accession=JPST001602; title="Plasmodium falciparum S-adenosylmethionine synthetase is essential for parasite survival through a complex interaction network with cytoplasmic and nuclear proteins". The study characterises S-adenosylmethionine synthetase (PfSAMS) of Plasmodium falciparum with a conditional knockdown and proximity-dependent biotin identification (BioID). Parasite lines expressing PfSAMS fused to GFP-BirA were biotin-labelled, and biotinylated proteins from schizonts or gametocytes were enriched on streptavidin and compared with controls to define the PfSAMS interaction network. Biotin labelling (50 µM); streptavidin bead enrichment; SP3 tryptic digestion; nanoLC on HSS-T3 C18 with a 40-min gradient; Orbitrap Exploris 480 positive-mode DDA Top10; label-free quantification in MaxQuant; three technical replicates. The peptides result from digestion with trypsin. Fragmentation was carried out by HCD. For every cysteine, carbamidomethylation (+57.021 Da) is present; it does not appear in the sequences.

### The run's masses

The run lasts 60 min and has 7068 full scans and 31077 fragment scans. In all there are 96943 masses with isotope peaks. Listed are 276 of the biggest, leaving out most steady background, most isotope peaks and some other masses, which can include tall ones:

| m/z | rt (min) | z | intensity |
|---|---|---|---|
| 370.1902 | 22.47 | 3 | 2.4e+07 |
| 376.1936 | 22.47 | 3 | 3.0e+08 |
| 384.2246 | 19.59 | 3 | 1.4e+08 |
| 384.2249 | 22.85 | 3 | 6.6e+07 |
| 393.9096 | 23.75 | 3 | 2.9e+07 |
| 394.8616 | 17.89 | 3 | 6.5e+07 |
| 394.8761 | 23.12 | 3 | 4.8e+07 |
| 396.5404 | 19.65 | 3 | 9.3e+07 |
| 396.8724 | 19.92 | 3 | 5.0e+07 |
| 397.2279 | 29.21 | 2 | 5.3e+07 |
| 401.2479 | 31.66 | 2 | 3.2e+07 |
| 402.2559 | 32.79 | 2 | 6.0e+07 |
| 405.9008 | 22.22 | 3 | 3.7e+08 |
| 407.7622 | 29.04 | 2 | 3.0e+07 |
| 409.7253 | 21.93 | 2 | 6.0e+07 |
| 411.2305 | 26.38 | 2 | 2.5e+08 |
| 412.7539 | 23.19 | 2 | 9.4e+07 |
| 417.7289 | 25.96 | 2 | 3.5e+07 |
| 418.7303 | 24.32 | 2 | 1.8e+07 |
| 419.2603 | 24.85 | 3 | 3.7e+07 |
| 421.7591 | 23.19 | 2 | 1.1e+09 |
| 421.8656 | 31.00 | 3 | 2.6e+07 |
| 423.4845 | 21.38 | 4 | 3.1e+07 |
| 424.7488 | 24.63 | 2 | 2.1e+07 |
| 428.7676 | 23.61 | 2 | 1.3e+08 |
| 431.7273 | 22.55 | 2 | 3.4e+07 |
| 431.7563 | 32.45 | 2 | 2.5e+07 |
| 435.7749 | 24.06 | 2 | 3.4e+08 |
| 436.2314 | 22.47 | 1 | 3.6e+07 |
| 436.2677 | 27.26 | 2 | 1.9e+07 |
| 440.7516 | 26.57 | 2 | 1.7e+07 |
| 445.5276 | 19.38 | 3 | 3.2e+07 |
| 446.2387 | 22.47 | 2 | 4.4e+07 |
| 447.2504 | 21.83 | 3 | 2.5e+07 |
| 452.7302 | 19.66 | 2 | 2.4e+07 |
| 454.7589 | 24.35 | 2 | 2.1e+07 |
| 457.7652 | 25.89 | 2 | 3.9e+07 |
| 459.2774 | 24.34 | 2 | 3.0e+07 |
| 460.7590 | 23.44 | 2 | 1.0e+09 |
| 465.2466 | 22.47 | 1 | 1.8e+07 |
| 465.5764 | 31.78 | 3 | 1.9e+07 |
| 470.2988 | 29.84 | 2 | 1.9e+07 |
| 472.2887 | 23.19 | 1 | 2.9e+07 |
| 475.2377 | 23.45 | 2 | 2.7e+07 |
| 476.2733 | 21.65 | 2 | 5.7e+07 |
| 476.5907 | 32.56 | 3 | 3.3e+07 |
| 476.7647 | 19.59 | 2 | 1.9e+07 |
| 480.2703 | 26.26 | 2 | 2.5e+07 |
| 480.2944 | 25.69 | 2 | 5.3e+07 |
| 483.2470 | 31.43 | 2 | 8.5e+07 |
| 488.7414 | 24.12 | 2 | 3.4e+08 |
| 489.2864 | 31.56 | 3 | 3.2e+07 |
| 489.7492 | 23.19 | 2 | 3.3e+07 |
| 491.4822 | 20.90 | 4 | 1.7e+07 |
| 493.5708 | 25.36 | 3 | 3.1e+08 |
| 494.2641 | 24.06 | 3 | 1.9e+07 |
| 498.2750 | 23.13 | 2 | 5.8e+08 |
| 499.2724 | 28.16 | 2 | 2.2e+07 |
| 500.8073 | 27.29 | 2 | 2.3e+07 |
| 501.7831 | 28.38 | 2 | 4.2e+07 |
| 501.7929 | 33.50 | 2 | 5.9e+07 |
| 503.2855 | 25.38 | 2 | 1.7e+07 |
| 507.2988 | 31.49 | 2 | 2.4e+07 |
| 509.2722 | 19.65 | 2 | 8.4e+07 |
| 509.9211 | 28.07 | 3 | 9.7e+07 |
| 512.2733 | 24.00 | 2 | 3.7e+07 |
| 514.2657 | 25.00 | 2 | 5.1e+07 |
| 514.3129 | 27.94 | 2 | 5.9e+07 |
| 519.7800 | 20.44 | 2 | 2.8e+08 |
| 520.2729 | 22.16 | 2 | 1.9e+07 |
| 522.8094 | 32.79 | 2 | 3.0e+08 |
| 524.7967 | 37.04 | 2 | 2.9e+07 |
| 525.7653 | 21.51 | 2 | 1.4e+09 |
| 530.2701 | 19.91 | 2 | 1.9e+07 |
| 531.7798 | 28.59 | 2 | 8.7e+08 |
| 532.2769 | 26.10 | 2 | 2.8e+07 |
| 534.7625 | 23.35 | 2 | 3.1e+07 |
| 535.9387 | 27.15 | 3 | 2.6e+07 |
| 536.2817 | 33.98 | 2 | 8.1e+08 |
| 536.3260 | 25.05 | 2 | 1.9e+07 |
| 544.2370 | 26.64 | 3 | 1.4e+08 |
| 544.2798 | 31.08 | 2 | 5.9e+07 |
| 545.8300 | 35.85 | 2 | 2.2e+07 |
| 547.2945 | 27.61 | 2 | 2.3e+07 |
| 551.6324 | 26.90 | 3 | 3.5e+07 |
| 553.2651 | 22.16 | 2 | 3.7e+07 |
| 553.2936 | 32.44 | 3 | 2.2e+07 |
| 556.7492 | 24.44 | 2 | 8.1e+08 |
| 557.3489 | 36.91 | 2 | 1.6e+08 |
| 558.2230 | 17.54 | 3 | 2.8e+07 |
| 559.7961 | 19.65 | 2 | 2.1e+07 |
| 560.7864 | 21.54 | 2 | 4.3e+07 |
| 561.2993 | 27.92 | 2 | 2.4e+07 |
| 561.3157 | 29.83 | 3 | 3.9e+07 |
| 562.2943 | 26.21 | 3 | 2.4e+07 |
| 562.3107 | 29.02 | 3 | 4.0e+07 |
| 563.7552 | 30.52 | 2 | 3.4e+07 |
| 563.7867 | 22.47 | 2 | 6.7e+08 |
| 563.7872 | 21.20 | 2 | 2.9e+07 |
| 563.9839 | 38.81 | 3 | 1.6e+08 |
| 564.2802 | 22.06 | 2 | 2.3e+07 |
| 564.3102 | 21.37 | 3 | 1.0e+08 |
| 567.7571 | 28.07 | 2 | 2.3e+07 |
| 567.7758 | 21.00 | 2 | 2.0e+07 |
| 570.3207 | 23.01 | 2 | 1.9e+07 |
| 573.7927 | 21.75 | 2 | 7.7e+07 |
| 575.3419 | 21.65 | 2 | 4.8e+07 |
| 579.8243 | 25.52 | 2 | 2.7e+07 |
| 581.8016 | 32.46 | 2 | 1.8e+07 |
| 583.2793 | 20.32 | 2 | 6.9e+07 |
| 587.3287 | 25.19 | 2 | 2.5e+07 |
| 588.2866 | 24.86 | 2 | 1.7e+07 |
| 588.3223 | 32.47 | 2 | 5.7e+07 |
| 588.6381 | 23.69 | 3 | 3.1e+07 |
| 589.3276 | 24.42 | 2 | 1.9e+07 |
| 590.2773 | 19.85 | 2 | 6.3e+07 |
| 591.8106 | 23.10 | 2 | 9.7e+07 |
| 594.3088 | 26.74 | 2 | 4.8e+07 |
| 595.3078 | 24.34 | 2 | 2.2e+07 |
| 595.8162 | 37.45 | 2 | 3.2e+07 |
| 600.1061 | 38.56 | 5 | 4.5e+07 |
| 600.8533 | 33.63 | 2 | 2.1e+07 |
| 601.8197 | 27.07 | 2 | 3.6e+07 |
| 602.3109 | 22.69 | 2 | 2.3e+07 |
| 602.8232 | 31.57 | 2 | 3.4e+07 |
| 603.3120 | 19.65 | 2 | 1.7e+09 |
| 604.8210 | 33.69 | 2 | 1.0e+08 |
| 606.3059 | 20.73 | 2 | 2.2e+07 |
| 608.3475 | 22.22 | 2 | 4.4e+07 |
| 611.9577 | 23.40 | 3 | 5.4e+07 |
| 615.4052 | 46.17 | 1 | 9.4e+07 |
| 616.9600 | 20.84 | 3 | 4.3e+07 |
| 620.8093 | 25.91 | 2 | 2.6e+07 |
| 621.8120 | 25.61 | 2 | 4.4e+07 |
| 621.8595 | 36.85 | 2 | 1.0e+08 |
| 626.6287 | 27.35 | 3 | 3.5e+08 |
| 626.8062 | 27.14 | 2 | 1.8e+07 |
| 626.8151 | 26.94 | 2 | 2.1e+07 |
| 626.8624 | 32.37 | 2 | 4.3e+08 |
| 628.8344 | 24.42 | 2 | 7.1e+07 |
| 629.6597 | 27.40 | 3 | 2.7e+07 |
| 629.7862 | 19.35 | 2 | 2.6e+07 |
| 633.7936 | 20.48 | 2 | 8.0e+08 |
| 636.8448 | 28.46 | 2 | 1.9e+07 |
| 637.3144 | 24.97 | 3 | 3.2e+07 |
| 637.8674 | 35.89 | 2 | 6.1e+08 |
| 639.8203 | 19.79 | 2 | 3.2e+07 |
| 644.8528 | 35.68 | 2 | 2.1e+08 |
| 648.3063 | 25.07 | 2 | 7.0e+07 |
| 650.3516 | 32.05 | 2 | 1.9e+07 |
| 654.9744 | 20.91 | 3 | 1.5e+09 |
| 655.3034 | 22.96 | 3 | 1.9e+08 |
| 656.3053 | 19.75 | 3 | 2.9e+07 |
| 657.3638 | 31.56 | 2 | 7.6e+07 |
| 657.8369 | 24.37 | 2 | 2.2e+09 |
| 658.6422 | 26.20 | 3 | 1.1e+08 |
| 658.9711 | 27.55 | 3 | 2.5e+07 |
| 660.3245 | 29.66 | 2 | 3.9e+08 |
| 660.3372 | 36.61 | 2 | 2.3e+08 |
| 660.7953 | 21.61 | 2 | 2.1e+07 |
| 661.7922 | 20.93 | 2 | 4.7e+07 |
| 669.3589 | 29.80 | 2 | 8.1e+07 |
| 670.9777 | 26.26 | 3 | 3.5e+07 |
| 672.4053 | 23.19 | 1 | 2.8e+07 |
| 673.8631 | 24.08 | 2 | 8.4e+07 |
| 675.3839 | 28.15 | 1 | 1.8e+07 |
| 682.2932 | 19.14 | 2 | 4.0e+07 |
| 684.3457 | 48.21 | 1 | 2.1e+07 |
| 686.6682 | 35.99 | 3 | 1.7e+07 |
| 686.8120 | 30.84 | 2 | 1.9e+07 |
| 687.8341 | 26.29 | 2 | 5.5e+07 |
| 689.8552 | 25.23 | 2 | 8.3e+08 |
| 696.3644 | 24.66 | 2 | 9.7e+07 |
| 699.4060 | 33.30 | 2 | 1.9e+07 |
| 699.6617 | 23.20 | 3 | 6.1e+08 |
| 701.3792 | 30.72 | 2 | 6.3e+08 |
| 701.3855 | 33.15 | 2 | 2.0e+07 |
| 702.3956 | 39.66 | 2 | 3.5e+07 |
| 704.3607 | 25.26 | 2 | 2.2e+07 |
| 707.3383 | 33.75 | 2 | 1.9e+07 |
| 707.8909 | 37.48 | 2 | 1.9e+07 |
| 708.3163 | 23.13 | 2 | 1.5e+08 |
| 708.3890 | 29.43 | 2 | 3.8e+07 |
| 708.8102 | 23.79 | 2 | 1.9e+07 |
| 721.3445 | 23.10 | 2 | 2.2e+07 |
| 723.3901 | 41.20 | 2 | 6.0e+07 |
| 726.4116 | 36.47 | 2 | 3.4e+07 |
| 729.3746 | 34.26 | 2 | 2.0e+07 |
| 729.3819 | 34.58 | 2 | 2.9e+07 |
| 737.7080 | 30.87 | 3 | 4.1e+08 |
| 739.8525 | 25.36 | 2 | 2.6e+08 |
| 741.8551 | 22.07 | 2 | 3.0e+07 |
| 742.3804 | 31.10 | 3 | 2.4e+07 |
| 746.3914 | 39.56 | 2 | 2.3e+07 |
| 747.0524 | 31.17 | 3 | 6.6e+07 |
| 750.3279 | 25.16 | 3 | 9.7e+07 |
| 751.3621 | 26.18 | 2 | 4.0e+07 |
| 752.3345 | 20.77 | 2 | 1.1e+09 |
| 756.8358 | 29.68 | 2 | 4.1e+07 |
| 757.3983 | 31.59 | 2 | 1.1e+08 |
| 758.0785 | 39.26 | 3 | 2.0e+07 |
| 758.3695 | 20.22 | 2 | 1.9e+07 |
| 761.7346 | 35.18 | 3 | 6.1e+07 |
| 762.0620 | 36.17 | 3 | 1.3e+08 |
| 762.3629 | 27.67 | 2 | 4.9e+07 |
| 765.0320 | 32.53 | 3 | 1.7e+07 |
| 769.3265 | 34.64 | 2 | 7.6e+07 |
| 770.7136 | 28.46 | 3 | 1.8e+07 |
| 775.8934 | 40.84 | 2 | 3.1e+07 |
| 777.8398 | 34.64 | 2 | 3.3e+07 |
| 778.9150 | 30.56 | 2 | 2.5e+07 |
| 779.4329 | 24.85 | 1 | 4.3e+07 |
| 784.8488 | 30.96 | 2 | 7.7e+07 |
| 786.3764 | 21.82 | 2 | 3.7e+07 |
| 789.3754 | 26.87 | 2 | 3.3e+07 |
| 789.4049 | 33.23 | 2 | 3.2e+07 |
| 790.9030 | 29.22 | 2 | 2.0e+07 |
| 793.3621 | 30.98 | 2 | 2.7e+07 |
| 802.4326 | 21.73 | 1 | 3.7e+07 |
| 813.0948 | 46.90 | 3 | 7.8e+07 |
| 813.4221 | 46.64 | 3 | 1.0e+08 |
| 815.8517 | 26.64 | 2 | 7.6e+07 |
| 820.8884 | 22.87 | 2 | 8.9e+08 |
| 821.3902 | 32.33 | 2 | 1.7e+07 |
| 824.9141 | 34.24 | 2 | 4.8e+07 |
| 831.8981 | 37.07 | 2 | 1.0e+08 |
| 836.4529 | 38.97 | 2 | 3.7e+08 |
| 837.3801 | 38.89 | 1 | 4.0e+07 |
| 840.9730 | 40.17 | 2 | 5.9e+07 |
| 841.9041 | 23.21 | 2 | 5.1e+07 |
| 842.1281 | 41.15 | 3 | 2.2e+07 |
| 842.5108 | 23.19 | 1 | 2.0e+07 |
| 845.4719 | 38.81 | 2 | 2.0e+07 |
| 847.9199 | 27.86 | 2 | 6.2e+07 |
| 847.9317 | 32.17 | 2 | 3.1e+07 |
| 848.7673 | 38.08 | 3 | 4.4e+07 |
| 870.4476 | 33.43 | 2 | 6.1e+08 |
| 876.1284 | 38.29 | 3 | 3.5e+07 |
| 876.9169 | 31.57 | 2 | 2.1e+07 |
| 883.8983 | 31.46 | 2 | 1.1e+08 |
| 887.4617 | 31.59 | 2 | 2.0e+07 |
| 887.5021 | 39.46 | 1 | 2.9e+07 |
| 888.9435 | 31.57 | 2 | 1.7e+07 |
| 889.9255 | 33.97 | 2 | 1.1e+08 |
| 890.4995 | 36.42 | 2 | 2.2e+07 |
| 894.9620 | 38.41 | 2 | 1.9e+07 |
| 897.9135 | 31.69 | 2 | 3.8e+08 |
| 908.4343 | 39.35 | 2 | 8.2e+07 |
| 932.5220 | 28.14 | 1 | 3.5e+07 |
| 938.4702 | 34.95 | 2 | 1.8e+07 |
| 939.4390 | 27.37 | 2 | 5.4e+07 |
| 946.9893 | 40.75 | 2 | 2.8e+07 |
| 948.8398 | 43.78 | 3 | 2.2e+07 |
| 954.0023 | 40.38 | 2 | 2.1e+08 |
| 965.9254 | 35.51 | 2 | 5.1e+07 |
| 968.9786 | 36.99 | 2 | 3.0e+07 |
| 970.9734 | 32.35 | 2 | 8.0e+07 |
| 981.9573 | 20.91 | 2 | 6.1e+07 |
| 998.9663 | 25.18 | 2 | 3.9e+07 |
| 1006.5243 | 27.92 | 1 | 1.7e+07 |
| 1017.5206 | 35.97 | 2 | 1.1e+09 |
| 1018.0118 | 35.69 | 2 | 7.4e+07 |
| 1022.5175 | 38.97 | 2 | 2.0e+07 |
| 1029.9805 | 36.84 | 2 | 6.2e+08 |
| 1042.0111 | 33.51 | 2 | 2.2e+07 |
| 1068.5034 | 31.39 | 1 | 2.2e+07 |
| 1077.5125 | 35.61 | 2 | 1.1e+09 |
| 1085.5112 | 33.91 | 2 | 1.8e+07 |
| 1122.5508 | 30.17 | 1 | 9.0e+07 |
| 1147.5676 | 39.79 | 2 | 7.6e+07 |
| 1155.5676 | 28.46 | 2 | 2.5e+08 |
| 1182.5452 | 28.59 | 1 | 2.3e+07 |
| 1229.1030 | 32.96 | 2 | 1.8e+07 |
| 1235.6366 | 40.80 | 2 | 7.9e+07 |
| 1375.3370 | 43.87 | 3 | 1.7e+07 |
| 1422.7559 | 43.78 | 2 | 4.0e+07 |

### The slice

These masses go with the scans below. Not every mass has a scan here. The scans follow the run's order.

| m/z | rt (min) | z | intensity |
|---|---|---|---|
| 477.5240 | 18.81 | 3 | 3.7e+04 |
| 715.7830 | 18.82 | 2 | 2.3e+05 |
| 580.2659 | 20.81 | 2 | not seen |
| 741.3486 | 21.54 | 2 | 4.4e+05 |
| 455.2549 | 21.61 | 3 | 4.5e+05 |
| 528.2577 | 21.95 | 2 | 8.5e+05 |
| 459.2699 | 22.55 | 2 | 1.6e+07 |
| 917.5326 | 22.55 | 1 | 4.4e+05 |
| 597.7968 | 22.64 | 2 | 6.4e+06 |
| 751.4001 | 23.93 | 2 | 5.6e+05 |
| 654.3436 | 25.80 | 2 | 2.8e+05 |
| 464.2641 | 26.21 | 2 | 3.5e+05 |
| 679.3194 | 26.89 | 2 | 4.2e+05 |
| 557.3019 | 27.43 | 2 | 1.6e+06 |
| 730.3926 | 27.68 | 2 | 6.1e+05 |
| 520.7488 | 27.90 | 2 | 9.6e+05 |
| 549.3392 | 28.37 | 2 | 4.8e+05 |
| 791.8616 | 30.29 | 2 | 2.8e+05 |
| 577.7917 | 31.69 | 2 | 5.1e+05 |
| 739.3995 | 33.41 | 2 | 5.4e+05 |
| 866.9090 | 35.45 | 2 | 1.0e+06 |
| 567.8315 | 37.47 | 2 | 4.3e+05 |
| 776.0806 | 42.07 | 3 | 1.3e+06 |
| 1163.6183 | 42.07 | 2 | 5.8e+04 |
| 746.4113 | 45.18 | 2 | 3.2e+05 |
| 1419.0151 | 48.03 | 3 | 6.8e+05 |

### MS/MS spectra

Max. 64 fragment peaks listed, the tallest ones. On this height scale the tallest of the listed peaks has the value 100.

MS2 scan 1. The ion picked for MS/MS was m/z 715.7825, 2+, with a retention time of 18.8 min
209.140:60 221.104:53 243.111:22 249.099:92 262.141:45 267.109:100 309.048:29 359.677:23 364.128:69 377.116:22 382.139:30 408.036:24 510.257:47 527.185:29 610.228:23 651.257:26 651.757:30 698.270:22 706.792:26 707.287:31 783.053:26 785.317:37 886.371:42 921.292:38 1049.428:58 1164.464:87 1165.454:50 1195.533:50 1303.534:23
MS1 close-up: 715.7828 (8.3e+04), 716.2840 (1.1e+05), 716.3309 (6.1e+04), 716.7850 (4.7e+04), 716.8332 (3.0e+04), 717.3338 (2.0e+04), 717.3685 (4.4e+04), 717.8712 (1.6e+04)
Interpreted peaks: 262.14 y2, 510.26 y4, 785.32 y6, 886.37 y7, 1049.43 y8, 1164.46 y9, 651.26 y10++, 267.11 b2, 382.14 b3, 921.29 b7, 249.10 b2-H2O, 364.13 b3-H2O, 527.19 b4-H2O, 377.12 TCD internal, 651.76 y10++ M+1
Match: EHDYTCDFTDK, probability 99%

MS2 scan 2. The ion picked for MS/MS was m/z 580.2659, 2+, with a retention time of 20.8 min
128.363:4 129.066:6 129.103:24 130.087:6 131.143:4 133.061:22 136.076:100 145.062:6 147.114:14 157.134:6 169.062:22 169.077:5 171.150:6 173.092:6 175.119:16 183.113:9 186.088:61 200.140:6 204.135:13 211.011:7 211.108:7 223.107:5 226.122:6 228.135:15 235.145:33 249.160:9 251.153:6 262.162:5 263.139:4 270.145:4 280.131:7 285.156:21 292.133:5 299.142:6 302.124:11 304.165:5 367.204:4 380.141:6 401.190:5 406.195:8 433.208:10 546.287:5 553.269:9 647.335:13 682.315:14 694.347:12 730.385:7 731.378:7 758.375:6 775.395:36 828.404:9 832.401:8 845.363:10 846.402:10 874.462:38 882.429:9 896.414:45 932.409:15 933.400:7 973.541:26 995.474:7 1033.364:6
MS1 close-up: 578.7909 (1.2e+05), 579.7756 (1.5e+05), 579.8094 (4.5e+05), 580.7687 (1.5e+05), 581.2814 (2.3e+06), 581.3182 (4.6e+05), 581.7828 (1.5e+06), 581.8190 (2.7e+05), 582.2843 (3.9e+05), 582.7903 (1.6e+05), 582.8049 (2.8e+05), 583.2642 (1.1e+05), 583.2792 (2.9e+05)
Interpreted peaks: 147.11 y1, 204.14 y2, 406.20 y4, 553.27 y5, 682.32 y6, 845.36 y7, 932.41 y8, 228.14 b2, 129.10 y1-H2O, 130.09 y1-NH3, 211.11 b2-NH3, 200.14 a2, 136.08 imm. Y
Match: LNSYEFSDGK, probability 90%
Likely co-fragmented peptide: GQVVQTLEER (2+, m/z 579.81): 175.12 y1, 186.09 b2, 285.16 b3, 304.17 y2, 433.21 y3, 546.29 y4, 647.34 y5, 775.40 y6, 874.46 y7, 973.54 y8

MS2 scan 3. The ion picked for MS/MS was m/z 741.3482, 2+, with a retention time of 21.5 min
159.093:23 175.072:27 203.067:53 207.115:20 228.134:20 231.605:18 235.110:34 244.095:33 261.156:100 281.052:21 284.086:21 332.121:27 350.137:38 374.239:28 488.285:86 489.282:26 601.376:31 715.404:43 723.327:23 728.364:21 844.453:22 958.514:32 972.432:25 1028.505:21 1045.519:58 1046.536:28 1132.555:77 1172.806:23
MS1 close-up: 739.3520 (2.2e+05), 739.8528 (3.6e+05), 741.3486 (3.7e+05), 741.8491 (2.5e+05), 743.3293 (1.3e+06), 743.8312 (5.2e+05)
Interpreted peaks: 261.16 y2, 374.24 y3, 488.29 y4, 601.38 y5, 715.40 y6, 844.45 y7, 958.51 y8, 1045.52 y9, 1132.56 y10, 203.07 b2, 350.14 b3, 1028.51 y9-NH3, 332.12 b3-H2O, 175.07 a2, 207.12 FS-CO internal, 228.13 NI internal, 235.11 FS internal, 244.10 NE internal
Match: SDFSSNENININK, probability 99%

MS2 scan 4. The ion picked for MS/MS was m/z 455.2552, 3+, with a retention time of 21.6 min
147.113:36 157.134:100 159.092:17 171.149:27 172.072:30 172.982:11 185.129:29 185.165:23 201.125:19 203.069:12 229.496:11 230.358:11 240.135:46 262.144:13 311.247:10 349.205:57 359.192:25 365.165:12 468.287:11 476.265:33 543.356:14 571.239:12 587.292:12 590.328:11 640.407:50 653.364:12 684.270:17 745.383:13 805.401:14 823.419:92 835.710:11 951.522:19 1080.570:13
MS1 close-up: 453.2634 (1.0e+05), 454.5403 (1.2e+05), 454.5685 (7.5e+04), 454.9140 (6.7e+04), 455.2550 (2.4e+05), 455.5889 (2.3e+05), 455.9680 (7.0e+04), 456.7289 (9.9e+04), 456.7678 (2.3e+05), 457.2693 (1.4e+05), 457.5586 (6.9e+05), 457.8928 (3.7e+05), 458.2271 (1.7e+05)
Interpreted peaks: 147.11 y1, 476.27 y4, 823.42 y7, 951.52 y8, 1080.57 y9, 590.33 y10++, 185.13 b2, 805.40 y7-H2O, 157.13 a2, 201.13 SL internal
Match: ALVEKPYSLSEK, probability 99%

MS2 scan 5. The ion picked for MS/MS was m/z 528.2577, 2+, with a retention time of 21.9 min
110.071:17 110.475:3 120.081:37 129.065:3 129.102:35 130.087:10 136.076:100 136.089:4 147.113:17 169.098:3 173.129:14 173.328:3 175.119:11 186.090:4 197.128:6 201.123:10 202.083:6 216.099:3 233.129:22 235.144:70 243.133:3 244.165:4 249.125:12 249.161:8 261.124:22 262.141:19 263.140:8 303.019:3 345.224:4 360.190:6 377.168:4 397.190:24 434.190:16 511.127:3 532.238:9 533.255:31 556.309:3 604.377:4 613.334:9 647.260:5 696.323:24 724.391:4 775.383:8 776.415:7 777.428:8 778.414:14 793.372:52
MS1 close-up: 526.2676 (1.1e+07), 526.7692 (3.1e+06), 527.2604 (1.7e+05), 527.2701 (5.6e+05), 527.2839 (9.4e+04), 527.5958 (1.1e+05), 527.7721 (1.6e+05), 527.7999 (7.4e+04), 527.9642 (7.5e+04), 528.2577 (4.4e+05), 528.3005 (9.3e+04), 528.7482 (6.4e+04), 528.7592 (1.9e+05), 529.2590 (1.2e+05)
Interpreted peaks: 147.11 y1, 262.14 y2, 377.17 y3, 434.19 y4, 533.26 y5, 696.32 y6, 793.37 y7, 397.19 y7++, 263.14 b2, 360.19 b3, 129.10 y1-H2O, 130.09 y1-NH3, 235.14 a2, 197.13 VP internal, 233.13 PY-CO internal, 261.12 PY internal, 532.24 PYVGD internal, 136.08 imm. Y
Match: YVPYVGDDK, probability 99%

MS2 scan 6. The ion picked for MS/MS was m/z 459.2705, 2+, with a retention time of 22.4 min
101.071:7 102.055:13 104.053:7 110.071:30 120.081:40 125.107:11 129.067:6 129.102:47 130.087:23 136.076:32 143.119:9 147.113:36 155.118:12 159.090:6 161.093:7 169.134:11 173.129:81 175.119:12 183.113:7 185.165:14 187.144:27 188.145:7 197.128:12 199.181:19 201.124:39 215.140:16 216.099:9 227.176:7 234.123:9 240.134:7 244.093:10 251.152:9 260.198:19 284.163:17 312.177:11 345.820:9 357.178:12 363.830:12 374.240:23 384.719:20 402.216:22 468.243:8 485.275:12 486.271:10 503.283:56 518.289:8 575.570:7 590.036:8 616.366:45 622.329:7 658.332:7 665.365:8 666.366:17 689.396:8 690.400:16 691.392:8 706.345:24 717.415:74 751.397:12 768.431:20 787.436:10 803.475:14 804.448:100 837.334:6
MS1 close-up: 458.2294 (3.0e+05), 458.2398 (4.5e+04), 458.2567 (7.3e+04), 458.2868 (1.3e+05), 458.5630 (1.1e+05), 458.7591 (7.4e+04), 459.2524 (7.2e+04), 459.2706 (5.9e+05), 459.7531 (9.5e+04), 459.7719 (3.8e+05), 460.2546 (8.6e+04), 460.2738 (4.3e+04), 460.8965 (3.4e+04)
Interpreted peaks: 147.11 y1, 260.20 y2, 374.24 y3, 503.28 y4, 616.37 y5, 717.42 y6, 804.45 y7, 201.12 b2, 129.10 y1-H2O, 130.09 y1-NH3, 485.28 y4-H2O, 183.11 b2-H2O, 284.16 b3-H2O, 173.13 a2, 187.14 TI-CO internal, 197.13 TI-H2O internal, 215.14 TI internal, 216.10 EN-CO internal, 244.09 EN internal, 357.18 IEN internal, 102.06 imm. E
Match: LSTIENLK, probability 99%

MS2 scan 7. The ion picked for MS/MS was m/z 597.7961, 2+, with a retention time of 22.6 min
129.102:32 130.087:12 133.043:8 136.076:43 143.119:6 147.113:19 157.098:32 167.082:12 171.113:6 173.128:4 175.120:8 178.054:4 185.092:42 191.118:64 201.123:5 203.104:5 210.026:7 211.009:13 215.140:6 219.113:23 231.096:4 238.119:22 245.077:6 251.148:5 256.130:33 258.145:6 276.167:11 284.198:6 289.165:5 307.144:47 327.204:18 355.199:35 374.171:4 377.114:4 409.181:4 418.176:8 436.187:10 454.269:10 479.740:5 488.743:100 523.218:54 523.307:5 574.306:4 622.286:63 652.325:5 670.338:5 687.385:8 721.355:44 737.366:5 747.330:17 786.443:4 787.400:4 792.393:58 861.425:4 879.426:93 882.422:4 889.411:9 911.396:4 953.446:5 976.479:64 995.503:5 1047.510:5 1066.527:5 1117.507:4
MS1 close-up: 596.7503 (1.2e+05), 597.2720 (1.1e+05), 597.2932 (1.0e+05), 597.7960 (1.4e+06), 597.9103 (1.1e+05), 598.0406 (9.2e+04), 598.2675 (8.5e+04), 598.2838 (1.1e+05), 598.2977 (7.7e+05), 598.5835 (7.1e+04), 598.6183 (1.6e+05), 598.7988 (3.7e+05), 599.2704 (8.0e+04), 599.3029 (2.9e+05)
Interpreted peaks: 147.11 y1, 307.14 y2, 436.19 y3, 523.22 y4, 622.29 y5, 721.36 y6, 792.39 y7, 879.43 y8, 976.48 y9, 488.74 y9++, 1047.51 y10, 219.11 b2, 129.10 y1-H2O, 130.09 y1-NH3, 418.18 y3-H2O, 479.74 y9-H2O++, 191.12 a2, 143.12 AV-CO internal, 157.10 PS-CO internal, 167.08 PS-H2O internal, 171.11 AV internal, 185.09 PS internal, 238.12 APS-H2O internal, 256.13 APS internal, 258.15 SAV internal, 355.20 PSAV internal, 377.11 SEC internal, 454.27 PSAVV internal, 133.04 imm. C(cam)
Match: FAPSAVVSECK, probability 99%

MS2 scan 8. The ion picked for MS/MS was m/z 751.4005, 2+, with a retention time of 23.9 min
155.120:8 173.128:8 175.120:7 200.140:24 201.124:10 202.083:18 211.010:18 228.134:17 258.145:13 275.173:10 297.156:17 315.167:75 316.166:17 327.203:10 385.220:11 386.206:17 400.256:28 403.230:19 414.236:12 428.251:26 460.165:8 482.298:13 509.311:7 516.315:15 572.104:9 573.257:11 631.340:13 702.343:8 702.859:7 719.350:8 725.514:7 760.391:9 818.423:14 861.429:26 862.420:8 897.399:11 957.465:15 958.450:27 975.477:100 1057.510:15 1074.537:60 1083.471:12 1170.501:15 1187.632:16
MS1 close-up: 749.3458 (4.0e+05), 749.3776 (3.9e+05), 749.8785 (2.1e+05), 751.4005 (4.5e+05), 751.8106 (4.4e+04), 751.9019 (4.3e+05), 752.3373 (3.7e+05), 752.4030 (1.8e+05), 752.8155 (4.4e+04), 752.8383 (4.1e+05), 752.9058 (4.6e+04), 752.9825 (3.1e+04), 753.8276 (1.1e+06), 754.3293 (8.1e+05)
Interpreted peaks: 275.17 y2, 403.23 y3, 516.32 y4, 631.34 y5, 760.39 y6, 861.43 y7, 975.48 y8, 1074.54 y9, 1187.63 y10, 201.12 b2, 315.17 b3, 428.25 b4, 258.15 y2-NH3, 385.22 y3-H2O, 386.21 y3-NH3, 957.47 y8-H2O, 958.45 y8-NH3, 1057.51 y9-NH3, 297.16 b3-H2O, 509.31 b5-H2O, 173.13 a2, 400.26 a4, 200.14 NL-CO internal, 202.08 SN internal, 228.13 NL internal, 327.20 NLV internal, 414.24 SNLV internal, 460.17 NTED internal
Match: LSNLVNTEDIQQK, probability 99%

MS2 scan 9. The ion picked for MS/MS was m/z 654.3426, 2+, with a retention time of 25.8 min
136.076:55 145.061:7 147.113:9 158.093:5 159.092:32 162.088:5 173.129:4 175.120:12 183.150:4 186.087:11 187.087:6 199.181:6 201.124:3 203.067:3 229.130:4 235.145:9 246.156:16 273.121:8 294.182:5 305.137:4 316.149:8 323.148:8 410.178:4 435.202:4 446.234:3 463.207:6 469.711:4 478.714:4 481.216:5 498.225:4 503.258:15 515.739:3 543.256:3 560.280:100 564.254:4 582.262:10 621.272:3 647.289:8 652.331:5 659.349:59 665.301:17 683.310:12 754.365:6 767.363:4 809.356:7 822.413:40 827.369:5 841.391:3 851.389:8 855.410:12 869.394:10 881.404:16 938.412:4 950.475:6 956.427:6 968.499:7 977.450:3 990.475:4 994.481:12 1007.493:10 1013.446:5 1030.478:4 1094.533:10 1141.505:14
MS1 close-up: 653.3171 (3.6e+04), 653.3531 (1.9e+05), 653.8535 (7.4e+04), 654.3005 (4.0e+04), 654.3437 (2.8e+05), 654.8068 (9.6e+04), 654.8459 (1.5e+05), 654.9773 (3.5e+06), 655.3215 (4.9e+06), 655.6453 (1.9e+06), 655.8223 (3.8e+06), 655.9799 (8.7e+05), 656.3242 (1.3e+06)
Interpreted peaks: 147.11 y1, 754.37 y6, 855.41 y7, 968.50 y8, 950.48 y8-H2O, 136.08 imm. Y
Match: EPILTSEEYVK, probability 50%
Likely co-fragmented peptide: NAHSATTWSGQYVGGAEAR (3+, m/z 654.97): 175.12 y1, 186.09 b2, 246.16 y2, 323.15 b3, 410.18 b4, 446.23 y4, 481.22 b5, 503.26 y5, 560.28 y6, 582.26 b6, 659.35 y7, 683.31 b7, 822.41 y8, 869.39 b8, 956.43 b9, 1007.49 y10, 1013.45 b10, 1141.51 b11

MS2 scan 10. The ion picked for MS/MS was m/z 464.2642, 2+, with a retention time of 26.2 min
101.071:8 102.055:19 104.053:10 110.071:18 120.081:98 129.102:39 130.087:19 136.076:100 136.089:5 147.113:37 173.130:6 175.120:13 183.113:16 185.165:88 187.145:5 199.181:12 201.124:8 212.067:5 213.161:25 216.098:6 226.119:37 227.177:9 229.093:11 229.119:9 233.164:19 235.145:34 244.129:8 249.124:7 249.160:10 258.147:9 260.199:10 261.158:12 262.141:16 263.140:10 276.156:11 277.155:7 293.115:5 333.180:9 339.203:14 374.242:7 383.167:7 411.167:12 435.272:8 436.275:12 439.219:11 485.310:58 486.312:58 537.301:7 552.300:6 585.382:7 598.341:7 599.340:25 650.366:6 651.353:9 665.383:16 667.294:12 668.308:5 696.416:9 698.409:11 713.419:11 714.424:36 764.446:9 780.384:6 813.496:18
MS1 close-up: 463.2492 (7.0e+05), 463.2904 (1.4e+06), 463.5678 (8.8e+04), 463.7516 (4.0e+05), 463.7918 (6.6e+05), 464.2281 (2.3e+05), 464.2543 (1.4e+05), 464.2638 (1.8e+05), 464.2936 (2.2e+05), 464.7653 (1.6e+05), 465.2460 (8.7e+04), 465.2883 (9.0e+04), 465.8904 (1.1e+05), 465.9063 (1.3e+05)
Interpreted peaks: 147.11 y1, 276.16 y2, 439.22 y3, 552.30 y4, 665.38 y5, 764.45 y6, 263.14 b2, 129.10 y1-H2O, 130.09 y1-NH3, 258.15 y2-H2O, 235.15 a2, 102.06 imm. E, 136.08 imm. Y
Match: YVLIYEK, probability 99%

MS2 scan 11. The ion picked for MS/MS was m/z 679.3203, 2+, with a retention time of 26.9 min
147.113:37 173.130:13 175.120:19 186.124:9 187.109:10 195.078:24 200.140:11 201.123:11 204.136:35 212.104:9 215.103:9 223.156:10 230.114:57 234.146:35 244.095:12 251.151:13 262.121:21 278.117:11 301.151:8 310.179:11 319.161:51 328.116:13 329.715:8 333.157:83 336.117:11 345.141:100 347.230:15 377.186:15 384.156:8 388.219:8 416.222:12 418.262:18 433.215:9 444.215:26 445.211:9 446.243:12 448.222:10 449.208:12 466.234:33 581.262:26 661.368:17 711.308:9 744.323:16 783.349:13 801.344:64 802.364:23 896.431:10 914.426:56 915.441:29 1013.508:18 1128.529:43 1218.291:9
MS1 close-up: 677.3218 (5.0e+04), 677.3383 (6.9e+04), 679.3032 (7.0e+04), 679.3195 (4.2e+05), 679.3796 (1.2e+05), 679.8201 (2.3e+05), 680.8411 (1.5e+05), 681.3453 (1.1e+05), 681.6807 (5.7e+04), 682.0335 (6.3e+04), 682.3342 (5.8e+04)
Interpreted peaks: 147.11 y1, 204.14 y2, 319.16 y3, 466.23 y4, 581.26 y5, 744.32 y6, 801.34 y7, 914.43 y8, 1013.51 y9, 1128.53 y10, 230.11 b2, 345.14 b3, 444.22 b4, 186.12 y2-H2O, 187.11 y2-NH3, 301.15 y3-H2O, 448.22 y4-H2O, 449.21 y4-NH3, 896.43 y8-H2O, 212.10 b2-H2O, 328.12 b3-NH3, 215.10 DV internal, 244.10 QD internal
Match: TQDVIGYDFN[Deamidated]GK, probability 99%

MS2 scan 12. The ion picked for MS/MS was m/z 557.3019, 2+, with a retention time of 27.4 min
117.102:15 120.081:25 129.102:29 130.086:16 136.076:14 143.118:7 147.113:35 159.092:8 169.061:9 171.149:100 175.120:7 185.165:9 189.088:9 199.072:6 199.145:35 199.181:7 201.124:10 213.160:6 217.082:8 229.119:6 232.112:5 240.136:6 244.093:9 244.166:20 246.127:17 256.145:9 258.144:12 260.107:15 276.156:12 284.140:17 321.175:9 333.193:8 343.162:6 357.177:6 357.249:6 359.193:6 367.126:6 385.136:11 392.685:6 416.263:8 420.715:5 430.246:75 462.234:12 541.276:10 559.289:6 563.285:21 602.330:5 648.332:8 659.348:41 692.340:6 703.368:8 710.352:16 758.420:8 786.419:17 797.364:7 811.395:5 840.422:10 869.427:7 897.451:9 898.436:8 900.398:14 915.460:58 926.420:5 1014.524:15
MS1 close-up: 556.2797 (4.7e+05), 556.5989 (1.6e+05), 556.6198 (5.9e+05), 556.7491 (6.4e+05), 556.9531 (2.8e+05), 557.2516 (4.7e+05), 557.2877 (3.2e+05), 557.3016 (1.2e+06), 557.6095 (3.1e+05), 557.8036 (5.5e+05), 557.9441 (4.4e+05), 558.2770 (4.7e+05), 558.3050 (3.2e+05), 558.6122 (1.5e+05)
Interpreted peaks: 147.11 y1, 333.19 y2, 430.25 y3, 559.29 y4, 786.42 y6, 915.46 y7, 1014.52 y8, 199.15 b2, 129.10 y1-H2O, 130.09 y1-NH3, 541.28 y4-H2O, 897.45 y7-H2O, 898.44 y7-NH3, 171.15 a2, 201.12 VE-CO internal, 229.12 VE internal, 244.09 EN internal, 256.15 PW-CO internal, 284.14 PW internal, 343.16 VEN internal, 357.18 ENL internal, 159.09 imm. W
Match: VVENLEPWK, probability 99%

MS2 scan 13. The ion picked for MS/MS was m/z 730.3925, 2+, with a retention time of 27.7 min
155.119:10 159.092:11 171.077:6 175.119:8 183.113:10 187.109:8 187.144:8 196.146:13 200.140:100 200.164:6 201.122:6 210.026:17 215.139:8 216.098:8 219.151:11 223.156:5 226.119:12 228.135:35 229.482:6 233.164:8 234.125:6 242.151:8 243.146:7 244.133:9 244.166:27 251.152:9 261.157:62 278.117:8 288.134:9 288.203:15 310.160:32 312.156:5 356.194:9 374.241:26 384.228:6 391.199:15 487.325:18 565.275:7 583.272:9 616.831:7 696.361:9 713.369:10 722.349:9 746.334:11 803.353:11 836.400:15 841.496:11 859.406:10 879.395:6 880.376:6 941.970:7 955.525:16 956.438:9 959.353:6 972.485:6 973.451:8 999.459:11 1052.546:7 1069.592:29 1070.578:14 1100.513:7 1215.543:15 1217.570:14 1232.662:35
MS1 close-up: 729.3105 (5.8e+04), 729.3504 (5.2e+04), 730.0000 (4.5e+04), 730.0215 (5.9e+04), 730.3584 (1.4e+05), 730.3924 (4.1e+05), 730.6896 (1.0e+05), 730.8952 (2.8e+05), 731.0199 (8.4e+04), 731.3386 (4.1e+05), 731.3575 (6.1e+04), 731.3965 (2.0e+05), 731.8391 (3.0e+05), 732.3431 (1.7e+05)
Interpreted peaks: 261.16 y2, 374.24 y3, 487.33 y4, 841.50 y5, 955.53 y6, 1069.59 y7, 1232.66 y8, 616.83 y8++, 228.14 b2, 391.20 b3, 973.45 b6, 243.15 y2-H2O, 244.13 y2-NH3, 1052.55 y7-NH3, 956.44 b6-NH3, 200.14 a2, 583.27 NNK[Biotin] internal, 746.33 YNNK[Biotin] internal
Match: NLYNNK[Biotin]IINK, probability 90%

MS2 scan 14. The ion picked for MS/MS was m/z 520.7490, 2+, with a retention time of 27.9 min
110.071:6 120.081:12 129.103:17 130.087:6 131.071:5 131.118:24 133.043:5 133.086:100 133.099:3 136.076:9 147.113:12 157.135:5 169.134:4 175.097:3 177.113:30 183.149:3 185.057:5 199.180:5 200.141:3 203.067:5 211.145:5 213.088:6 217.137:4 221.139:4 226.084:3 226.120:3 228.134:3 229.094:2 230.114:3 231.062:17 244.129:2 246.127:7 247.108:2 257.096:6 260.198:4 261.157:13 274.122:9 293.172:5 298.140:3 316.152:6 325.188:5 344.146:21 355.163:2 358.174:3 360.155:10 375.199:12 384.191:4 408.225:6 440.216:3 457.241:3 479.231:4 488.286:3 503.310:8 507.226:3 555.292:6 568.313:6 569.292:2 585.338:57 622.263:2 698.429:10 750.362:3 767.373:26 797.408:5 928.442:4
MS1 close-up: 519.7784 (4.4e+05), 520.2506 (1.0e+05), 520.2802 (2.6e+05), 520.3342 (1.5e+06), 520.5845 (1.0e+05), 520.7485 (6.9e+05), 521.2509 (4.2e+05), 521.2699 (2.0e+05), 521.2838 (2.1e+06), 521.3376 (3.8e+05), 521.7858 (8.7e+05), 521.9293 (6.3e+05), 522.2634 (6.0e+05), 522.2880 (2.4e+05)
Interpreted peaks: 147.11 y1, 261.16 y2, 408.23 y3, 555.29 y4, 767.37 y6, 384.19 y6++, 274.12 b2, 129.10 y1-H2O, 130.09 y1-NH3, 244.13 y2-NH3, 246.13 a2, 120.08 imm. F, 133.04 imm. C(cam)
Match: ICPDFFNK, probability 99%
Likely co-fragmented peptide: DDLLPLNNK (2+, m/z 521.28): 231.06 b2, 344.15 b3, 375.20 y3, 488.29 y4, 585.34 y5

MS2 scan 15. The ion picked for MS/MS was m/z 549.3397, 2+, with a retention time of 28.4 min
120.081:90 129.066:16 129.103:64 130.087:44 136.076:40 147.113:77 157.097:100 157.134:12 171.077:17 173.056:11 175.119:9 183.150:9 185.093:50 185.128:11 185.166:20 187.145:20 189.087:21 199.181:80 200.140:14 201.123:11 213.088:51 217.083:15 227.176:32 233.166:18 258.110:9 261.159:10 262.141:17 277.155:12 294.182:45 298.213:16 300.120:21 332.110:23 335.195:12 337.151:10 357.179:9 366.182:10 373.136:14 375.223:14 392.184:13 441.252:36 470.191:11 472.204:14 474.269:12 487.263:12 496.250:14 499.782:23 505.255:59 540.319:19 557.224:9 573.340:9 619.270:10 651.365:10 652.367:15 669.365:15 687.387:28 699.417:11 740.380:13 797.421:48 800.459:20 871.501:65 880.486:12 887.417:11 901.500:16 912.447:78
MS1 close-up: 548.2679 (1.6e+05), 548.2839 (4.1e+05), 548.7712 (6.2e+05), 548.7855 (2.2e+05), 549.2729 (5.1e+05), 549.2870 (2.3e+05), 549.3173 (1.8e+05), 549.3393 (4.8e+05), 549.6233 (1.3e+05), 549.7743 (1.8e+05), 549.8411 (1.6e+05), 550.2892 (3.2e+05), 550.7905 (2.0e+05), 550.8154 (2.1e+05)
Interpreted peaks: 147.11 y1, 474.27 y4, 573.34 y5, 687.39 y6, 800.46 y7, 871.50 y8, 227.18 b2, 298.21 b3, 129.10 y1-H2O, 130.09 y1-NH3, 199.18 a2
Match: LIALNVNNVK, probability 99%
Likely co-fragmented peptide: SPDGAEVFFK (2+, m/z 548.77): 185.09 b2, 294.18 y2, 300.12 b3, 441.25 y3, 540.32 y4, 557.22 b6, 669.37 y5, 797.42 y7, 912.45 y8

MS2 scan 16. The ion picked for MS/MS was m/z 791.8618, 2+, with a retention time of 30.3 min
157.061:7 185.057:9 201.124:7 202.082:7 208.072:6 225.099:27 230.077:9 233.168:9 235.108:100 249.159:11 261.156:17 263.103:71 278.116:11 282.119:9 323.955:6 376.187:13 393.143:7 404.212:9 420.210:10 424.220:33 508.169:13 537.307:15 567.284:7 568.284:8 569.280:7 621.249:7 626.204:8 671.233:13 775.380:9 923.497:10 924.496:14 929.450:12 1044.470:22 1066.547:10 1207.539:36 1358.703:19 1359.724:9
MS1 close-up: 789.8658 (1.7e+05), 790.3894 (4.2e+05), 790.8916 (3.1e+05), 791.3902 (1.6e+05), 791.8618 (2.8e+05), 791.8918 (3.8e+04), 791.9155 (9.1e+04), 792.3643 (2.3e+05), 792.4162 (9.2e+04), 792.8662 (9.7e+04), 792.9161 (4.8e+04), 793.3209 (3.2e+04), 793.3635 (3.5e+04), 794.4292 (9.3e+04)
Interpreted peaks: 261.16 y2, 424.22 y3, 537.31 y4, 929.45 y7, 1044.47 y8, 1207.54 y9, 263.10 b2, 376.19 b3, 235.11 a2, 202.08 DN-CO internal, 230.08 DN internal, 278.12 NY internal, 393.14 DNY internal, 508.17 YDDN internal
Match: DFIYDDNYIYNK, probability 99%

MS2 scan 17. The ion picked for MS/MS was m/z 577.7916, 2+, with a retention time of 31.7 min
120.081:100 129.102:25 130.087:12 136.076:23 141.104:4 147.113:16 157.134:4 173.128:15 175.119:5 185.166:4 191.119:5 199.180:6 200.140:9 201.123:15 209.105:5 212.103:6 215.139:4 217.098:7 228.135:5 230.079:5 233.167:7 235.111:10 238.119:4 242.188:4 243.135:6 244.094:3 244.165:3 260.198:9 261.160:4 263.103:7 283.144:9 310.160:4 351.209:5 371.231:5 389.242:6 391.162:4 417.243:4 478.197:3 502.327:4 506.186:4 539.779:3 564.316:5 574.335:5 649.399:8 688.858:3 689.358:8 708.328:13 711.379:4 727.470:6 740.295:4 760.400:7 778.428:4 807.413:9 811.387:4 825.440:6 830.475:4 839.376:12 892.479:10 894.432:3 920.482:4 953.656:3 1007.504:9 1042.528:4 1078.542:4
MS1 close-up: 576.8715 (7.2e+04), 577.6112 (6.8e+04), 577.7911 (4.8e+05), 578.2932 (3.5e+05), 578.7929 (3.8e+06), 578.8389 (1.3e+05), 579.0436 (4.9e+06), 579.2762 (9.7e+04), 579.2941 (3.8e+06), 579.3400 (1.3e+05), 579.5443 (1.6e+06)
Interpreted peaks: 147.11 y1, 260.20 y2, 389.24 y3, 502.33 y4, 649.40 y5, 778.43 y6, 892.48 y7, 1007.50 y8, 263.10 b2, 506.19 b4, 129.10 y1-H2O, 130.09 y1-NH3, 242.19 y2-H2O, 371.23 y3-H2O, 235.11 a2, 478.20 a4, 391.16 NEF internal, 120.08 imm. F
Match: FDNEFIELK, probability 99%

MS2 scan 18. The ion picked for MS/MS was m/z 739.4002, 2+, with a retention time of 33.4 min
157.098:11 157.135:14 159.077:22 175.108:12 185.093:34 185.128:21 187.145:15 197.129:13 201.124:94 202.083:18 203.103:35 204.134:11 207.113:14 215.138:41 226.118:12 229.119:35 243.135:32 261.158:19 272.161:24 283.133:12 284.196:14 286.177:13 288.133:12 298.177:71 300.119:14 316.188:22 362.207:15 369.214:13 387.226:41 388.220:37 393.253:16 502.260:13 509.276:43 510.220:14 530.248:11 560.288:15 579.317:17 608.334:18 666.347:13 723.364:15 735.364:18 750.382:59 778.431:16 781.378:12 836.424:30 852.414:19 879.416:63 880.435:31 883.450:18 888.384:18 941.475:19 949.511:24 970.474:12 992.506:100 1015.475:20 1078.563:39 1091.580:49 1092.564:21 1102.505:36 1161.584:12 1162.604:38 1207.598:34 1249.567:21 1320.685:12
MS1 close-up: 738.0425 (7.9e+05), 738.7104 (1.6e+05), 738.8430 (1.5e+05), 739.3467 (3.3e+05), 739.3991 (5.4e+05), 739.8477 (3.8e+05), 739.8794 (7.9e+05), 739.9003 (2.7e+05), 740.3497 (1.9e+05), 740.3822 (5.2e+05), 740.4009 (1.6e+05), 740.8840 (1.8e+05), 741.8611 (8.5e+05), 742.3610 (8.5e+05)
Interpreted peaks: 393.25 y3, 579.32 y5, 750.38 y7, 879.42 y8, 992.51 y9, 1091.58 y10, 1162.60 y11, 203.10 b2, 316.19 b3, 387.23 b4, 185.09 b2-H2O, 298.18 b3-H2O, 369.21 b4-H2O, 175.11 a2, 284.20 LAV internal, 286.18 TLA internal
Match: TTLAVLEGNADFVK, probability 99%
Likely co-fragmented peptide: SALEELNNVFTNK (2+, m/z 739.88): 159.08 b2, 261.16 y2, 272.16 b3, 362.21 y3, 509.28 y4, 530.25 b5, 949.51 y8, 1078.56 y9, 1207.60 y10, 1320.69 y11

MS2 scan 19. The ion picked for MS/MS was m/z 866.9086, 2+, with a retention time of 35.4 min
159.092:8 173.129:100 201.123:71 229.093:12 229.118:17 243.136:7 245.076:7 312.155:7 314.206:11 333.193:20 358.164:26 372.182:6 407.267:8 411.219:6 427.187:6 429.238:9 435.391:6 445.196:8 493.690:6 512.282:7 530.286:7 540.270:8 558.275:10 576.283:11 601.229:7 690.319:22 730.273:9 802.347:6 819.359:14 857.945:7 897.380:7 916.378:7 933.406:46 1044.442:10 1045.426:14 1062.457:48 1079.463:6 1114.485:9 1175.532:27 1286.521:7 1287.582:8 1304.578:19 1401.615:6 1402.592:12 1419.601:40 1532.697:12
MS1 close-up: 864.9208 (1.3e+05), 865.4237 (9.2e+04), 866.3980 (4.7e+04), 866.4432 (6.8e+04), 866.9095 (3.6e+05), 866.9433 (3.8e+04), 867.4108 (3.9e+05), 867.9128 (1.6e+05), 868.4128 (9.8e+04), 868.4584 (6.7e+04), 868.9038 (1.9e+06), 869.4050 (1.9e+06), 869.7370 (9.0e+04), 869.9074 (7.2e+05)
Interpreted peaks: 333.19 y2, 576.28 y4, 690.32 y5, 819.36 y6, 933.41 y7, 1062.46 y8, 1175.53 y9, 1304.58 y10, 1419.60 y11, 1532.70 y12, 201.12 b2, 314.21 b3, 429.24 b4, 558.28 b5, 802.35 y6-NH3, 916.38 y7-NH3, 1044.44 y8-H2O, 1045.43 y8-NH3, 1401.62 y11-H2O, 1402.59 y11-NH3, 411.22 b4-H2O, 540.27 b5-H2O, 173.13 a2, 530.29 a5, 229.09 NN internal, 229.12 LD internal, 243.14 EL internal, 245.08 DE internal, 159.09 imm. W
Match: SLLDELENENNEWK, probability 99%

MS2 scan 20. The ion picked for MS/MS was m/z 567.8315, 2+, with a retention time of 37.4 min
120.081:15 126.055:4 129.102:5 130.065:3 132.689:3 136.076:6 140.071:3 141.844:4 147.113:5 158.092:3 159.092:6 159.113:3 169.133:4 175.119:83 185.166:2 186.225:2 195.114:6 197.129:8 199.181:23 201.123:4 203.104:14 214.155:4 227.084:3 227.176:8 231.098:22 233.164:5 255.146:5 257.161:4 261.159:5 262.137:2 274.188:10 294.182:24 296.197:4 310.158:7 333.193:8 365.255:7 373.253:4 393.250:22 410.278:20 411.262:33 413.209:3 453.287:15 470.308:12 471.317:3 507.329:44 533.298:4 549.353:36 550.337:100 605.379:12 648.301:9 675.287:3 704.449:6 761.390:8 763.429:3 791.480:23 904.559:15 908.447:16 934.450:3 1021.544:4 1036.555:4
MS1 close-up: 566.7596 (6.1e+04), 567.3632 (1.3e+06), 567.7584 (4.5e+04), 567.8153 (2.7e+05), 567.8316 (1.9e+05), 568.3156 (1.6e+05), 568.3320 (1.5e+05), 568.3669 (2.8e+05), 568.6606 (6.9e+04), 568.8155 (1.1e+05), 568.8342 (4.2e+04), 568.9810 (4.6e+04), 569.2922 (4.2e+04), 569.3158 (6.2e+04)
Interpreted peaks: 175.12 y1, 605.38 y5, 704.45 y6, 791.48 y7, 904.56 y8, 231.10 b2, 158.09 y1-NH3, 413.21 b4-H2O, 203.10 a2, 120.08 imm. F
Match: TEISVGILFR, probability 99%

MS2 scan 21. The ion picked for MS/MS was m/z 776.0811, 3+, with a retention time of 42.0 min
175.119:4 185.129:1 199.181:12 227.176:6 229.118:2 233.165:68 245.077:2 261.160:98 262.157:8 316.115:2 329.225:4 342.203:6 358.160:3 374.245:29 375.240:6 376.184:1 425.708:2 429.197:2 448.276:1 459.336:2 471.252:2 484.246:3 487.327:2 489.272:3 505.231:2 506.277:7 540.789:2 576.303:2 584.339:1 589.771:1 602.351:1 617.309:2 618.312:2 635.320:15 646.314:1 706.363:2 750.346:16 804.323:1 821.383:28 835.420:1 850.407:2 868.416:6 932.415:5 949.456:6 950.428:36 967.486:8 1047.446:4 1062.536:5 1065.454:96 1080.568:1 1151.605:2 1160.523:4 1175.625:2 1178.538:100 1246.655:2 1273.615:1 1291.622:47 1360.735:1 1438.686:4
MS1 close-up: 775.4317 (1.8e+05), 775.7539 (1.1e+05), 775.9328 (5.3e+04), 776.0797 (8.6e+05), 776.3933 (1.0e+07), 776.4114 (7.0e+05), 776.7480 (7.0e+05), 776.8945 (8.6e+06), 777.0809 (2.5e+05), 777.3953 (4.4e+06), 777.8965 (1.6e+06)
Interpreted peaks: 448.28 y4, 706.36 y6, 949.46 y8, 1062.54 y9, 1175.63 y10, 1246.66 y11, 868.42 b9, 967.49 b10, 484.25 b10++, 1080.57 b11, 540.79 b11++, 1151.61 b12, 576.30 b12++, 329.23 y3-H2O, 932.42 y8-NH3, 635.32 b6-H2O, 850.41 b9-H2O, 425.71 b9-H2O++
Match: HDIVTSASGVIALLNEEETSLK, probability 90%
Likely co-fragmented peptide: LFILDEADEMLSR (2+, m/z 776.39): 175.12 y1, 261.16 b2, 374.25 b3, 487.33 b4, 506.28 y4, 750.35 y6, 821.38 y7, 950.43 y8, 1065.45 y9, 1178.54 y10, 1291.62 y11, 1438.69 y12

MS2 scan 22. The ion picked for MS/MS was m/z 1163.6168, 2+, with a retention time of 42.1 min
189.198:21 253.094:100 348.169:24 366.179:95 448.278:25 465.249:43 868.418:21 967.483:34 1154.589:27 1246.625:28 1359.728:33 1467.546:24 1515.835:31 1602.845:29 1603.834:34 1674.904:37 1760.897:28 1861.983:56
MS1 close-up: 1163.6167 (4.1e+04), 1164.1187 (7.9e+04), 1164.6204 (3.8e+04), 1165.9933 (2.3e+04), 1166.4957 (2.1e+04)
The same neutral mass as scan 21, at another charge and at about the same time. The peaks in common include that scan's b9, b10 and y4.
Interpreted peaks: 448.28 y4, 1359.73 y12, 1515.84 y14, 1602.85 y15, 1861.98 y18, 253.09 b2, 366.18 b3, 465.25 b4, 868.42 b9, 967.48 b10, 348.17 b3-H2O, 1603.83 b16-NH3
Match: HDIVTSASGVIALLNEEETSLK, probability 90%

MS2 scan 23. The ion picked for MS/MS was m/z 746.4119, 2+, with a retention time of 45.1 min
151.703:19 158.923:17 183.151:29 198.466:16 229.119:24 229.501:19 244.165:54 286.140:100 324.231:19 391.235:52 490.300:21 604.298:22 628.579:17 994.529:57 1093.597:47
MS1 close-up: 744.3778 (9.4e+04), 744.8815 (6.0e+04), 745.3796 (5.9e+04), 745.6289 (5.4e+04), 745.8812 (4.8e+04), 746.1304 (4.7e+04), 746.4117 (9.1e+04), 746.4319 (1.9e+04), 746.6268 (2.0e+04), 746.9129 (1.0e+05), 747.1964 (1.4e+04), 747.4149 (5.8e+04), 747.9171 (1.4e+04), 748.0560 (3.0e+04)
Interpreted peaks: 244.17 y2, 391.24 y3, 490.30 y4, 994.53 y8, 1093.60 y9, 286.14 b3, 229.12 DL internal
Match: GDLIVEFDIVFPK, probability 99%

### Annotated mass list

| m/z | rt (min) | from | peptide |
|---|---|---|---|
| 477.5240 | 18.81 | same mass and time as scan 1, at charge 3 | EHDYTCDFTDK |
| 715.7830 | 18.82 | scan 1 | EHDYTCDFTDK |
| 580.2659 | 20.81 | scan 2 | LNSYEFSDGK |
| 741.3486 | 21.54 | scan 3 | SDFSSNENININK |
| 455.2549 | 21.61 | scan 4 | ALVEKPYSLSEK |
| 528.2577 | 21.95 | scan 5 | YVPYVGDDK |
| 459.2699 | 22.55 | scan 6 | LSTIENLK |
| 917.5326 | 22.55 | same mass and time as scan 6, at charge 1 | LSTIENLK |
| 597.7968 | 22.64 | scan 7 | FAPSAVVSECK |
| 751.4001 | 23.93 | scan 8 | LSNLVNTEDIQQK |
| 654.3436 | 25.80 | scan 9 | EPILTSEEYVK (only a guess) |
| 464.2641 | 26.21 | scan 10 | YVLIYEK |
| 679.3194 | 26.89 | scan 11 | TQDVIGYDFN[Deamidated]GK |
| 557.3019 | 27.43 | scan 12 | VVENLEPWK |
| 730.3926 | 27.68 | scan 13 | NLYNNK[Biotin]IINK |
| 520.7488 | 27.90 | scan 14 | ICPDFFNK |
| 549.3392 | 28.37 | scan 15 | LIALNVNNVK |
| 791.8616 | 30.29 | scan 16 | DFIYDDNYIYNK |
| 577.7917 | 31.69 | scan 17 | FDNEFIELK |
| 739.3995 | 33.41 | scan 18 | TTLAVLEGNADFVK |
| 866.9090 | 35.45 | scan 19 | SLLDELENENNEWK |
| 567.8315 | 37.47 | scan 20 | TEISVGILFR |
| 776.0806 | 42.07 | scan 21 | HDIVTSASGVIALLNEEETSLK |
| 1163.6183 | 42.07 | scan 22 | HDIVTSASGVIALLNEEETSLK |
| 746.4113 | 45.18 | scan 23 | GDLIVEFDIVFPK |
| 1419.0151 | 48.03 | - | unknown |